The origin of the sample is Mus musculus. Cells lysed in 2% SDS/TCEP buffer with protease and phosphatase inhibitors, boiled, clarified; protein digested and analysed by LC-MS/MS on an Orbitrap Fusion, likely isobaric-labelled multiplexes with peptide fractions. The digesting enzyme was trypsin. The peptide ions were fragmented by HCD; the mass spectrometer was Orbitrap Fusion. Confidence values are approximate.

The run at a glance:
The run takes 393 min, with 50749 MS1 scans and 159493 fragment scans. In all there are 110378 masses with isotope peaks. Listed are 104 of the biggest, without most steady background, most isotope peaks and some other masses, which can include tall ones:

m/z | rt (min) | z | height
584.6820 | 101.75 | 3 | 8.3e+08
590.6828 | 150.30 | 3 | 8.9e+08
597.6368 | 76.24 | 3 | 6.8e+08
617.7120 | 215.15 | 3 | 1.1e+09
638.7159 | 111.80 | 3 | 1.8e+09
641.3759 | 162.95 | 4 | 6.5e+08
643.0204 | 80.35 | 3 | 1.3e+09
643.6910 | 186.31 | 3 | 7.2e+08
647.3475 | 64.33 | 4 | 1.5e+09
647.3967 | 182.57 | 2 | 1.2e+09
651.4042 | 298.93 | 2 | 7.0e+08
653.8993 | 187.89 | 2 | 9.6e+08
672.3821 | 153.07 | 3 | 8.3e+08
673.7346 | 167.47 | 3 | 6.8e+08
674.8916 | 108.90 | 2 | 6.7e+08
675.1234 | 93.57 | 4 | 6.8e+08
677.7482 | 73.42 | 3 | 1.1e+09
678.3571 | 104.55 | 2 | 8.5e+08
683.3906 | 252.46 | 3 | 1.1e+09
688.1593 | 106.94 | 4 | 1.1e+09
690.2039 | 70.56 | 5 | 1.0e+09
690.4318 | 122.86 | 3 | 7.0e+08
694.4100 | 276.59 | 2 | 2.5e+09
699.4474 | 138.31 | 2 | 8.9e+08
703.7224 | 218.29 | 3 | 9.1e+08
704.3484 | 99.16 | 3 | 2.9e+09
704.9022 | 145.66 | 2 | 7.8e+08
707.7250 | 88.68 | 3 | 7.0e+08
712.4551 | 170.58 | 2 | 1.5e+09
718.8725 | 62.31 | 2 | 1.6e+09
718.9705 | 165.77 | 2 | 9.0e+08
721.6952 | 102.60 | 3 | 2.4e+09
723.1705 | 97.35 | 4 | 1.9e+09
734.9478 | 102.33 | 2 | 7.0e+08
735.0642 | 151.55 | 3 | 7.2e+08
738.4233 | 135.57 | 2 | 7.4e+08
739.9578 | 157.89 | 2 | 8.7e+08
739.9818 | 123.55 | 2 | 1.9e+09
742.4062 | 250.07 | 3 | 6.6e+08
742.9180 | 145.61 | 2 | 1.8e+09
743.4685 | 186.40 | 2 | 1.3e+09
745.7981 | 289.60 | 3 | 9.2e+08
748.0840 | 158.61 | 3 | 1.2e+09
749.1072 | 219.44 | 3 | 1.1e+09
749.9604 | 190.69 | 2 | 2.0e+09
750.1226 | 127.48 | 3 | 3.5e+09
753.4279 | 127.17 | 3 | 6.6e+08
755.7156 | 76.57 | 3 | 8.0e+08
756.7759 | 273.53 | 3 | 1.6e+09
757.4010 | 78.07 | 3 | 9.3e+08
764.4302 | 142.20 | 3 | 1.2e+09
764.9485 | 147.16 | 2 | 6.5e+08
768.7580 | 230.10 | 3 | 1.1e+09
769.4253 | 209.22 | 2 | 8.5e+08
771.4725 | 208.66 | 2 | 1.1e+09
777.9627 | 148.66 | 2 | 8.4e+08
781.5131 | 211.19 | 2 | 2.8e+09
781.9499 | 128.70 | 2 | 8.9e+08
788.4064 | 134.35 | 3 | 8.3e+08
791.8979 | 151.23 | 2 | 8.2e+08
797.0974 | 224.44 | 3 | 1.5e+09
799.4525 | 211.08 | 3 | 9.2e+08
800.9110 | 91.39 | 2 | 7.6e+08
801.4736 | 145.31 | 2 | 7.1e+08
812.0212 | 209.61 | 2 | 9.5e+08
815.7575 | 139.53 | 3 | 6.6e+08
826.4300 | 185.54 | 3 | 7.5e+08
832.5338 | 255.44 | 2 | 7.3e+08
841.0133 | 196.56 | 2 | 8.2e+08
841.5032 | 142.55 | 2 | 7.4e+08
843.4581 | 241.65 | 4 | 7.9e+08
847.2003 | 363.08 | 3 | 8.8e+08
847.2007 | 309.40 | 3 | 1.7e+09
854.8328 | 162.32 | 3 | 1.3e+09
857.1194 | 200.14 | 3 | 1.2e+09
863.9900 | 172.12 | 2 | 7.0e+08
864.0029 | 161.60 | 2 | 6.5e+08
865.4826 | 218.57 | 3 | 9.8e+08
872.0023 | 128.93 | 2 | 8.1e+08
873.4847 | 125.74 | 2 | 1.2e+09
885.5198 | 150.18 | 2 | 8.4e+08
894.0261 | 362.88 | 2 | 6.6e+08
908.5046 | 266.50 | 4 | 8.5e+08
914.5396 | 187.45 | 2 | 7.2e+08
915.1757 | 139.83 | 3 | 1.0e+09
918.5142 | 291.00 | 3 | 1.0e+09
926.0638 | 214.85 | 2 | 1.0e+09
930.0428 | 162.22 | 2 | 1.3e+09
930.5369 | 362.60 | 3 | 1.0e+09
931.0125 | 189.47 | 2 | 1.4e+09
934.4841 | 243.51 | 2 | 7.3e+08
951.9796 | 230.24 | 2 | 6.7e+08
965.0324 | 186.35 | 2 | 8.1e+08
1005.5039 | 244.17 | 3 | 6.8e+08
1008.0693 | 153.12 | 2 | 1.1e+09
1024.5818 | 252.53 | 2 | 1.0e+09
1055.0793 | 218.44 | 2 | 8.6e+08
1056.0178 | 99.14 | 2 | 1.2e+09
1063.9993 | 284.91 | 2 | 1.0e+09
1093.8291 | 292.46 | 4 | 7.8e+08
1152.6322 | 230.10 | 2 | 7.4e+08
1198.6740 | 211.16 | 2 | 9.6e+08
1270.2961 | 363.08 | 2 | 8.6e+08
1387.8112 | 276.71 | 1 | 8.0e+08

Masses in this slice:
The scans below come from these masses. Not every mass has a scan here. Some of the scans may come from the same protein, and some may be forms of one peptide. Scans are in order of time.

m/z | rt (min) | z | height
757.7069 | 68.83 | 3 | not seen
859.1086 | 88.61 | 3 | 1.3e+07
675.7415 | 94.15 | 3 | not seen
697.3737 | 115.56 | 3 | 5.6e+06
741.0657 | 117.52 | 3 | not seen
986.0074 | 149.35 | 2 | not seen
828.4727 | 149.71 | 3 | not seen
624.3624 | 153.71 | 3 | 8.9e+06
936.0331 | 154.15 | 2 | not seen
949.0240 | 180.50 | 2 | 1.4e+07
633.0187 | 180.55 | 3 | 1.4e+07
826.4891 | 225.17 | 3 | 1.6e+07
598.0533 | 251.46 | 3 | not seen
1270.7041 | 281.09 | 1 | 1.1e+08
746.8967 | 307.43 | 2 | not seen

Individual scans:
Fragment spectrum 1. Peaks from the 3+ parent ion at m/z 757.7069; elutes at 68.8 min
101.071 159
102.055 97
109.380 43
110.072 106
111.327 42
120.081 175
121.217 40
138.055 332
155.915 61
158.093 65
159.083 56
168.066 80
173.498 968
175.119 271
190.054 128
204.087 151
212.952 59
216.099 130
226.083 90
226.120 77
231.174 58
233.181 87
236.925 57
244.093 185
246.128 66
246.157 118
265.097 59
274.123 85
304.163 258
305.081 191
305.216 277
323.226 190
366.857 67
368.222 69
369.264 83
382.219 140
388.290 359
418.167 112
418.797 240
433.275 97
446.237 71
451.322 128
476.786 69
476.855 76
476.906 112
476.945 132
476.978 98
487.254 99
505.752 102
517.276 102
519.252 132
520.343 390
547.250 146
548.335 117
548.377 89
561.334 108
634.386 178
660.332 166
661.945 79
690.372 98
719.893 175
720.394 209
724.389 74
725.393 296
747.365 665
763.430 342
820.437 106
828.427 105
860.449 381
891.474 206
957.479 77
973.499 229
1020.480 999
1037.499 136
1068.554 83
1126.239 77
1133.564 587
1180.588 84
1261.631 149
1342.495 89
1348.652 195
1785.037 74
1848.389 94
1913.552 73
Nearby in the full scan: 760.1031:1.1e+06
Assigned peaks:
175.12 y1
304.16 y2
547.25 y4
660.33 y5
747.37 y6
860.45 y7
1020.48 y8
1133.56 y9
1261.63 y10
1348.65 y11
520.34 b2
634.39 b3
763.43 b4
382.22 b4++
505.75 b6++
158.09 y1-NH3
101.07 Q immonium
102.06 E immonium
305.22 intact tag
Proposed sequence: SK(+304.21)NEC(+57.02)SQLC(+57.02)LSLNEER
ID confidence: very strong, 99%

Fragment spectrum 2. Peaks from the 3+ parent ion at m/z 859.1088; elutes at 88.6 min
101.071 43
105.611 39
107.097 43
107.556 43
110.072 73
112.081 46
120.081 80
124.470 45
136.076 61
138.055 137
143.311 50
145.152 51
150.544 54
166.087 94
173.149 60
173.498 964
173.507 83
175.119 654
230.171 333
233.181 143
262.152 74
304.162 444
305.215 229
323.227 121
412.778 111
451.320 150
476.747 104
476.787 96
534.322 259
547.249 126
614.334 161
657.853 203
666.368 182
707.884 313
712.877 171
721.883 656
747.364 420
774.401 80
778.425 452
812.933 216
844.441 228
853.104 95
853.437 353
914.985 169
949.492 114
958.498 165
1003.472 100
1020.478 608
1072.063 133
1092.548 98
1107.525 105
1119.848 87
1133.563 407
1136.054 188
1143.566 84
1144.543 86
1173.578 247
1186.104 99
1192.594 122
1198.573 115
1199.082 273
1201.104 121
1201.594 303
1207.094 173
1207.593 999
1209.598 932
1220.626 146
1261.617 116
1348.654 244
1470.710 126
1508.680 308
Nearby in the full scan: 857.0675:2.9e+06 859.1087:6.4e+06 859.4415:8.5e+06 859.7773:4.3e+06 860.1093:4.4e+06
Relative to scan 1, the neutral mass is about 304.21 Da heavier. The peaks in common include scan 1's y1, y2, y4, y6, y8, y9, y10 and y11. Moved by the same mass, divided by the ion's charge: scan 1's b4++ to 534.32, b6++ to 657.85.
Assigned peaks:
175.12 y1
304.16 y2
547.25 y4
747.36 y6
1020.48 y8
1133.56 y9
1261.62 y10
1348.65 y11
1508.68 y12
1092.55 y15++
412.78 b2++
534.32 b4++
614.33 b5++
657.85 b6++
721.88 b7++
778.43 b8++
914.99 b10++
958.50 b11++
1072.06 b13++
1201.10 b15++
712.88 b7-H2O++
949.49 b11-H2O++
1192.59 b15-NH3++
853.10 prec-H2O+++
853.44 prec-NH3+++
101.07 Q immonium
305.22 intact tag
Proposed sequence: (+304.21)-SK(+304.21)NEC(+57.02)SQLC(+57.02)LSLNEER
ID confidence: very strong, 99%

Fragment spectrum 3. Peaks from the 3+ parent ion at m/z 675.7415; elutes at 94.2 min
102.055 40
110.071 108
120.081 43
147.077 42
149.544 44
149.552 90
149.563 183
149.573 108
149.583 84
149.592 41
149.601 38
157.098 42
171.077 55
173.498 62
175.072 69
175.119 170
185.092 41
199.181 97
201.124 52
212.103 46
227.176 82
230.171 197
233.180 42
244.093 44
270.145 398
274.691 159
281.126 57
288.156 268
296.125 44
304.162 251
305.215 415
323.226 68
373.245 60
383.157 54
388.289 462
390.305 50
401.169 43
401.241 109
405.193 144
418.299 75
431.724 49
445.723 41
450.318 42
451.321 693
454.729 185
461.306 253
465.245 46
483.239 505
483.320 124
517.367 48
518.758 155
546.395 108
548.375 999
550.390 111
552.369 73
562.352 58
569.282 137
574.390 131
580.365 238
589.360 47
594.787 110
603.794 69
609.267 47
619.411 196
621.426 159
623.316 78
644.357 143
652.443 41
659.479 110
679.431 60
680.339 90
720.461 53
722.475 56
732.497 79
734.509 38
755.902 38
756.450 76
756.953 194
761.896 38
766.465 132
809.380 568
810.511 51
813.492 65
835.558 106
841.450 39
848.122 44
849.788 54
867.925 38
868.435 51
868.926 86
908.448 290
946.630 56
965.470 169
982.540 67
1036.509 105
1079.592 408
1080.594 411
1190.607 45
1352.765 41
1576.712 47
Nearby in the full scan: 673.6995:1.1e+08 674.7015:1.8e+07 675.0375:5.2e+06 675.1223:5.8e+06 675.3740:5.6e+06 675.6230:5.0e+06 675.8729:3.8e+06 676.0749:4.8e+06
Assigned peaks:
451.32 y1
580.37 y2
679.43 y3
766.47 y4
982.54 y6
1079.59 y7
756.45 y8++
175.07 b2
288.16 b3
401.24 b4
946.63 b6
562.35 y2-H2O
270.15 b3-H2O
147.08 a2
373.25 a4
401.17 PSES internal
659.48 LIK(+304.21) internal
102.06 E immonium
305.22 intact tag
1080.59 y7 13C
Proposed sequence: SSILIK(+304.21)PSESVEK(+304.21)
ID confidence: very strong, 99%

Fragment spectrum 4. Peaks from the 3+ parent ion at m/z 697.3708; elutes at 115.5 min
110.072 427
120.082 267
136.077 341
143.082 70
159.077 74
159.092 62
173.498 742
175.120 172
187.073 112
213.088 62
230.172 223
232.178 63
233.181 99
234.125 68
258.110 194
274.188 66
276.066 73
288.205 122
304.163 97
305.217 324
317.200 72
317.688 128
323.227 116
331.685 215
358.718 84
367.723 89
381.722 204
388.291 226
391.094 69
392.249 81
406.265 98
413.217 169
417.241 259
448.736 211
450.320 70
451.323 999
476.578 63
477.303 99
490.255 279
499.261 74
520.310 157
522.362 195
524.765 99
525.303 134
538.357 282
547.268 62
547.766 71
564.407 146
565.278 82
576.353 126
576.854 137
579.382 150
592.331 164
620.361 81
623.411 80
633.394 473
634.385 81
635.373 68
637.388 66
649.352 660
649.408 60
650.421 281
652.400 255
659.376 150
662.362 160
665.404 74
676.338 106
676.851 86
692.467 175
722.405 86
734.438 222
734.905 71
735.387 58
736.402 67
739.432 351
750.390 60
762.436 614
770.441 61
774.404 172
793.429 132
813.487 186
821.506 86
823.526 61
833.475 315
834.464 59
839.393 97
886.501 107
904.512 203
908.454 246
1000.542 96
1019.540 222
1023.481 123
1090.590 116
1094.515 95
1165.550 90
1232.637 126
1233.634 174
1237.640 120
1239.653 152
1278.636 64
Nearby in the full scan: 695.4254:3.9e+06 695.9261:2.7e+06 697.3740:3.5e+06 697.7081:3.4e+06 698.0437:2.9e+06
Assigned peaks:
451.32 y1
538.36 y2
652.40 y3
739.43 y4
886.50 y5
1000.54 y6
406.27 b1
477.30 b2
592.33 b3
649.35 b4
762.44 b5
833.48 b6
904.51 b7
1019.54 b8
634.39 y3-H2O
635.37 y3-NH3
722.41 y4-NH3
734.44 a5
258.11 AAD internal
120.08 F immonium
305.22 intact tag
Proposed sequence: (+304.21)-TAN(+0.98)GLAADANFSNSK(+304.21)
ID confidence: very strong, 99%

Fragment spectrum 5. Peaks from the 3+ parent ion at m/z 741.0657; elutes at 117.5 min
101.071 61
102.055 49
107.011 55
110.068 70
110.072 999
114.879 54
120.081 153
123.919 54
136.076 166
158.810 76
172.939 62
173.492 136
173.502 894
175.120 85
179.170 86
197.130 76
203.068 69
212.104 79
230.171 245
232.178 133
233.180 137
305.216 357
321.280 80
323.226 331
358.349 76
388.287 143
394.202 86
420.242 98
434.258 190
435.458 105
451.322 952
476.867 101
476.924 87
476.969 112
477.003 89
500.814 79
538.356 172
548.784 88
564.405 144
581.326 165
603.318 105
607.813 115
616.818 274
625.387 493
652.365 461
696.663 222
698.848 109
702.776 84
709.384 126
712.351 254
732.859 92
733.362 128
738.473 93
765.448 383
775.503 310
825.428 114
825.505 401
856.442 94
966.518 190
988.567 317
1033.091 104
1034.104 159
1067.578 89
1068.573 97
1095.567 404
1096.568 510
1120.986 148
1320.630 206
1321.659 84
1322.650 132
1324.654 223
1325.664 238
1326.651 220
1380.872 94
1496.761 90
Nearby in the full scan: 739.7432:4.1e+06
Assigned peaks:
451.32 y1
538.36 y2
625.39 y3
738.47 y4
825.51 y5
988.57 y6
434.26 b1
581.33 b2
652.37 b3
765.45 b4
966.52 b6
1095.57 b7
616.82 b8++
607.81 b8-H2O++
732.86 b10-H2O++
1067.58 a7
102.06 E immonium
110.07 H immonium
120.08 F immonium
136.08 Y immonium
305.22 intact tag
733.36 b10-H2O++ 13C
1068.57 a7 13C
1096.57 b7 13C
Proposed sequence: (+304.21)-EFALSNEHYSLSSK(+304.21) isolated at M+1
ID confidence: very strong, 99%

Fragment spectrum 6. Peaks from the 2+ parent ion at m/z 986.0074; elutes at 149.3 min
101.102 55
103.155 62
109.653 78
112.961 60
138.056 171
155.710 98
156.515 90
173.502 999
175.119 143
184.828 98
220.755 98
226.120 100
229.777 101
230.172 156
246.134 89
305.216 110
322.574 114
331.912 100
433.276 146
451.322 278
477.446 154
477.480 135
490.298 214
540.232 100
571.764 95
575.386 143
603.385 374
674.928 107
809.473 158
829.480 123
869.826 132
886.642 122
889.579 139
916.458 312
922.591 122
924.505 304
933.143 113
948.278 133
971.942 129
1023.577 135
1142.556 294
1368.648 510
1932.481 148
Assigned peaks:
175.12 y1
916.46 y7
1142.56 y9
1368.65 y11
433.28 b1
490.30 b2
603.39 b3
829.48 b5
575.39 a3
305.22 intact tag
Proposed sequence: (+304.21)-QGLPEPEPVWTEER
ID confidence: strong, 90%

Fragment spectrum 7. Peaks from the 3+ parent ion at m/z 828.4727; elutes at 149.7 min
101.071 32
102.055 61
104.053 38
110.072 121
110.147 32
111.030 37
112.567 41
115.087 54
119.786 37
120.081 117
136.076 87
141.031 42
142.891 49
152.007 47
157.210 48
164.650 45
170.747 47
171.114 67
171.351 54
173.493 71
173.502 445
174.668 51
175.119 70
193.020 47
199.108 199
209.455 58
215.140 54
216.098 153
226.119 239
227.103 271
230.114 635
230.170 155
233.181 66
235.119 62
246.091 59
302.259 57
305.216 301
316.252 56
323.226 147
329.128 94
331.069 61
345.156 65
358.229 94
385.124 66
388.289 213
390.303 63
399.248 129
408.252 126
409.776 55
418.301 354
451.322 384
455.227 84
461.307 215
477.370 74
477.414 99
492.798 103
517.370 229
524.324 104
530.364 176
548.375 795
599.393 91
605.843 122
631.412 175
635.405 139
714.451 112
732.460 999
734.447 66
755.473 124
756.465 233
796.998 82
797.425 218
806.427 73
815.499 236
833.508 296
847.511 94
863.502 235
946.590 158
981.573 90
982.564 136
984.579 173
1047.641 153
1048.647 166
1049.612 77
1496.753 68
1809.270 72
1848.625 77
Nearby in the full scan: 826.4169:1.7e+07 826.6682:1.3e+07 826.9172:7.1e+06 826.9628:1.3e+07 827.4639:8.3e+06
Assigned peaks:
230.11 y2
455.23 y4
984.58 y6
492.80 y6++
605.84 y8++
418.30 b1
517.37 b2
631.41 b3
732.46 b4
833.51 b5
946.59 b6
1047.64 b7
714.45 b4-H2O
815.50 b5-H2O
390.30 a1
755.47 PK(+304.21)PQ internal
756.47 PEPK(+304.21) internal
981.57 PEPK(+304.21)PQ internal
101.07 Q immonium
102.06 E immonium
305.22 intact tag
1048.65 b7 13C
Proposed sequence: (+304.21)-LVNTTITPEPEPK(+304.21)PQPN
ID confidence: very strong, 99%

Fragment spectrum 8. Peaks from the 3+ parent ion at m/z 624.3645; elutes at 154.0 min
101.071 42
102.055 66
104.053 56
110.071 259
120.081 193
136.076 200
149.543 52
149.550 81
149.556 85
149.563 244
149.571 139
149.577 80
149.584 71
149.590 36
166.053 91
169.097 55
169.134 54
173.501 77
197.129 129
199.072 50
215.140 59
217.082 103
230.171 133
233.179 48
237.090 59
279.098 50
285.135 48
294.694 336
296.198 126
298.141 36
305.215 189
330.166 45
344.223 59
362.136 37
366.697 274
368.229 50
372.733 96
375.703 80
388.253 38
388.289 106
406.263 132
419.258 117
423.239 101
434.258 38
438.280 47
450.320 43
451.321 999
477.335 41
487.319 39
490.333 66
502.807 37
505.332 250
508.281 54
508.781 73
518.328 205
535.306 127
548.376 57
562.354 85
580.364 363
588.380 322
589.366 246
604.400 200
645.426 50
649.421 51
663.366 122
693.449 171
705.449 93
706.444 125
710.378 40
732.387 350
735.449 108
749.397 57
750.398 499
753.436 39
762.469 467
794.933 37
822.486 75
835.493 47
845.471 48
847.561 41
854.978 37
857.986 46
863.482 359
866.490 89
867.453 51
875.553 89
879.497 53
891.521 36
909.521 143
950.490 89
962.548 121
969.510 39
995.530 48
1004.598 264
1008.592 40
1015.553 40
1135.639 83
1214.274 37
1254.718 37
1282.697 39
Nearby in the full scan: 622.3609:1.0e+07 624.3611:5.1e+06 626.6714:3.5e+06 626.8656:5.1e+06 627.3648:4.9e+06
Assigned peaks:
451.32 y1
580.36 y2
693.45 y3
822.49 y4
909.52 y5
1008.59 y6
406.26 b1
535.31 b2
663.37 b3
750.40 b4
863.48 b5
962.55 b6
562.35 y2-H2O
891.52 y5-H2O
732.39 b4-H2O
845.47 b5-H2O
330.17 SEL internal
101.07 Q immonium
102.06 E immonium
305.22 intact tag
Proposed sequence: (+304.21)-TEQSLVSELEK(+304.21)
ID confidence: strong, 90%
Likely also present: (+304.21)-TVVTGIEMFHK(+304.21) (3+, m/z 624.03): b2 505.33, y2 588.38, b3 604.40, b4 705.45, y3 735.45, b5 762.47, y4 866.49, b6 875.55, y5 995.53, b7 1004.60, b8 1135.64

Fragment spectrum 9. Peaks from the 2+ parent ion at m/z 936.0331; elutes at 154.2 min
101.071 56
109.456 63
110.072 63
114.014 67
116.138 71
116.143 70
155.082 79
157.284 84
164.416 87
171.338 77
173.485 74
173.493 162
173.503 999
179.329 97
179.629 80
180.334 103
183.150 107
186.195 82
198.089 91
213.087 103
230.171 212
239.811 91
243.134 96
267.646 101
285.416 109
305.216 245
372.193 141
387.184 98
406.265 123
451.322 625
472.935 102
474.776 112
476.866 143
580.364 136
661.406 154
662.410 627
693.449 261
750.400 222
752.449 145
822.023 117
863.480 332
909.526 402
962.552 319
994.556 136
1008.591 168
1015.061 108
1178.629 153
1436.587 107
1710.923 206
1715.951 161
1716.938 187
The same neutral mass as scan 8, in a different charge state and at about the same time. The peaks in common include scan 8's b4, b5, b6, y1, y2, y3, y5 and y6.
Assigned peaks:
451.32 y1
580.36 y2
693.45 y3
909.53 y5
1008.59 y6
406.27 b1
750.40 b4
863.48 b5
962.55 b6
1178.63 b8
101.07 Q immonium
305.22 intact tag
Proposed sequence: (+304.21)-TEQSLVSELEK(+304.21)
ID confidence: very strong, 99%

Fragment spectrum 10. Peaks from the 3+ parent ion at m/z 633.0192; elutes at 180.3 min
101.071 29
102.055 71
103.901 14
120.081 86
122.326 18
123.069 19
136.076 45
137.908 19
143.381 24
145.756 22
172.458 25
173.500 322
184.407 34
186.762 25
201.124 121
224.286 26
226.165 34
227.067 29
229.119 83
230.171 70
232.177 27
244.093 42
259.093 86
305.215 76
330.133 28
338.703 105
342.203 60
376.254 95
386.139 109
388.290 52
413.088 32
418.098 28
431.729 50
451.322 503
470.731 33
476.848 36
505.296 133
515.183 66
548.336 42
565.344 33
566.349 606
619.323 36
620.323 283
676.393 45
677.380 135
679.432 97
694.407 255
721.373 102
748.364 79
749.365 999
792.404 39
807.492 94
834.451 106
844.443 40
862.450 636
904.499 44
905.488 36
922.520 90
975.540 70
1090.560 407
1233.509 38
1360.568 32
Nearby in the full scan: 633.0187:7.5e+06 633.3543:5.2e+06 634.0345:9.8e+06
Assigned peaks:
451.32 y1
226.17 y1++
566.35 y2
694.41 y3
807.49 y4
922.52 y5
376.25 b1
505.30 b2
620.32 b3
749.37 b4
862.45 b5
975.54 b6
1090.56 b7
548.34 y2-H2O
676.39 y3-H2O
677.38 y3-NH3
338.70 y3-H2O++
905.49 y5-NH3
844.44 b5-H2O
721.37 a4
834.45 a5
201.12 LD-CO internal
229.12 LD internal
244.09 QD internal
342.20 LLD internal
101.07 Q immonium
102.06 E immonium
305.22 intact tag
Proposed sequence: (+304.21)-AEDELLDLQDK(+304.21)
ID confidence: very strong, 99%

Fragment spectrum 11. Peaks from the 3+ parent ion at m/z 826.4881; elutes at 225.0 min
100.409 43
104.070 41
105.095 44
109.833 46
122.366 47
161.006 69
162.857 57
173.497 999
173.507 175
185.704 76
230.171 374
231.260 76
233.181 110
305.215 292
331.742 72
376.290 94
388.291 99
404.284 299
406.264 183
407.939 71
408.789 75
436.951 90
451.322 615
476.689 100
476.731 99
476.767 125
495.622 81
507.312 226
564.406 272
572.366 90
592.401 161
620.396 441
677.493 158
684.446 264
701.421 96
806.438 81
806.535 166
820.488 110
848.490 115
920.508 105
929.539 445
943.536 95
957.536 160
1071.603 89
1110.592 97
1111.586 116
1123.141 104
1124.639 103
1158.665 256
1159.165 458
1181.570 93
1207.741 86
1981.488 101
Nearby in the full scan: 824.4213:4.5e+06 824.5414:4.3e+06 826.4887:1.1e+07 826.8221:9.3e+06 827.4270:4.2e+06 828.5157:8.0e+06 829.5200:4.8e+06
Assigned peaks:
451.32 y1
564.41 y2
677.49 y3
806.54 y4
684.45 y6++
929.54 y10++
406.26 b1
507.31 b2
620.40 b3
848.49 b5
1110.59 b7
957.54 b11++
592.40 a3
820.49 prec-H2O+++
305.22 intact tag
1111.59 b7 13C
Proposed sequence: (+304.21)-TTLPMFDK(+304.21)EELLK(+304.21)
ID confidence: very strong, 99%

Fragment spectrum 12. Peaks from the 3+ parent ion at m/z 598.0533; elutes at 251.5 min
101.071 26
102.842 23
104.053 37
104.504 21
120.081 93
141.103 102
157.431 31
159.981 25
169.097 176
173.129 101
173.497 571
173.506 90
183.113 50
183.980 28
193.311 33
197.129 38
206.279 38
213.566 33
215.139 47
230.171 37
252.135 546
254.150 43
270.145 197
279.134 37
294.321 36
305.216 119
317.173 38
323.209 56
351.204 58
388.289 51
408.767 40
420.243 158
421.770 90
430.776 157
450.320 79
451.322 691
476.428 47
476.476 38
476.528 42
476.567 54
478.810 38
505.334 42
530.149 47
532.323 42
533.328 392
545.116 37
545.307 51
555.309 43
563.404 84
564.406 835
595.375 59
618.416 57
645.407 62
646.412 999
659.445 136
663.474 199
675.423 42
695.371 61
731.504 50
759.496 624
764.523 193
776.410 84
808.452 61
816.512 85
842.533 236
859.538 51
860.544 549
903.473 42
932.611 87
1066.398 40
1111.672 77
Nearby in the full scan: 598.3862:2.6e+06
Assigned peaks:
451.32 y1
564.41 y2
663.47 y3
764.52 y4
932.61 y6
420.24 b1
533.33 b2
646.41 b3
759.50 b4
860.54 b5
842.53 b5-H2O
1111.67 b8-H2O
505.33 a2
618.42 a3
731.50 a4
141.10 PA-CO internal
169.10 PA internal
197.13 IT-H2O internal
215.14 IT internal
252.14 TPA-H2O internal
270.15 TPA internal
305.22 intact tag
Proposed sequence: (+304.21)-DLIITPATVLK(+304.21)
ID confidence: very strong, 99%

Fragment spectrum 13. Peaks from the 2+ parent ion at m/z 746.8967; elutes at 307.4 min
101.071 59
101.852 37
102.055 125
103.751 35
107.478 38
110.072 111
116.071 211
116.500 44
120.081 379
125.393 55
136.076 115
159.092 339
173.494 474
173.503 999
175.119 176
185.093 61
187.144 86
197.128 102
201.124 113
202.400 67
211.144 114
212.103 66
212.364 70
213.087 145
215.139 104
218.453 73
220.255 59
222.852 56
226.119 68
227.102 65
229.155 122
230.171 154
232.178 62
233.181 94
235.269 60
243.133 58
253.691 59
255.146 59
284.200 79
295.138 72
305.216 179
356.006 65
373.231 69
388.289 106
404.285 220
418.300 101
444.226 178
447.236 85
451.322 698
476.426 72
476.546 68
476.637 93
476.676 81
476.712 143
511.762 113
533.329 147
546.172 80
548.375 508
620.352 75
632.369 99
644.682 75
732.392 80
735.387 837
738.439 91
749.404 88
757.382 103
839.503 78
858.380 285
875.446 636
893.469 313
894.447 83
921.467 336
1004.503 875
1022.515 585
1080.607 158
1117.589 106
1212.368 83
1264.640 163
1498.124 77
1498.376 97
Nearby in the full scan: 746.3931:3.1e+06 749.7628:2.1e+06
Assigned peaks:
116.07 y1
229.16 y2
404.29 b1
533.33 b2
735.39 b4
921.47 b5
1022.52 b6
1264.64 b8
211.14 y2-H2O
1004.50 b6-H2O
1117.59 b7-H2O
893.47 a5
102.06 E immonium
159.09 W immonium
305.22 intact tag
Proposed sequence: (+304.21)-VESDWTIELP
ID confidence: very strong, 99%

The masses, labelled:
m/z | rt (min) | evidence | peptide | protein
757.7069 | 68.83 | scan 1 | SK(+304.21)NEC(+57.02)SQLC(+57.02)LSLNEER | Luzp1
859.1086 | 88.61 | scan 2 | (+304.21)-SK(+304.21)NEC(+57.02)SQLC(+57.02)LSLNEER | Luzp1
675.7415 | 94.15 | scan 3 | SSILIK(+304.21)PSESVEK(+304.21) | Luzp1
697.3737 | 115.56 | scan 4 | (+304.21)-TAN(+0.98)GLAADANFSNSK(+304.21) | Luzp1
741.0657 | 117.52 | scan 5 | (+304.21)-EFALSNEHYSLSSK(+304.21) isolated at M+1 | Luzp1
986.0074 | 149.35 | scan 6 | (+304.21)-QGLPEPEPVWTEER | Luzp1
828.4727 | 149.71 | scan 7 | (+304.21)-LVNTTITPEPEPK(+304.21)PQPN | Luzp1
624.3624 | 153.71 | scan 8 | (+304.21)-TEQSLVSELEK(+304.21) | Luzp1
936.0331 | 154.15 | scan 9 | (+304.21)-TEQSLVSELEK(+304.21) | Luzp1
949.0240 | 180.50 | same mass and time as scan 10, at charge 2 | (+304.21)-AEDELLDLQDK(+304.21) | Luzp1
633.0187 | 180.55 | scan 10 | (+304.21)-AEDELLDLQDK(+304.21) | Luzp1
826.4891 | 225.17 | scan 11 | (+304.21)-TTLPMFDK(+304.21)EELLK(+304.21) | Bcat1
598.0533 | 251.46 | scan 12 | (+304.21)-DLIITPATVLK(+304.21) | Bcat1
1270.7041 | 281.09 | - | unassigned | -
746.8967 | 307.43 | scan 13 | (+304.21)-VESDWTIELP | Bcat1

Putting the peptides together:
- Scans 1, 2, 3, 4, 5, 6, 7, 8, 9 and 10: 8 peptides of Leucine zipper protein 1 (Luzp1, Q8R4U7). These scans cover residues 40-50, 130-145, 175-185, 407-420, 585-599, 674-690, 878-890 and 1044-1057 of its 1068 residues.
- Scans 11, 12 and 13: 3 peptides of Branched-chain-amino-acid aminotransferase, cytosolic (Bcat1, P24288). These scans cover residues 29-39, 127-139 and 377-386 of its 386 residues.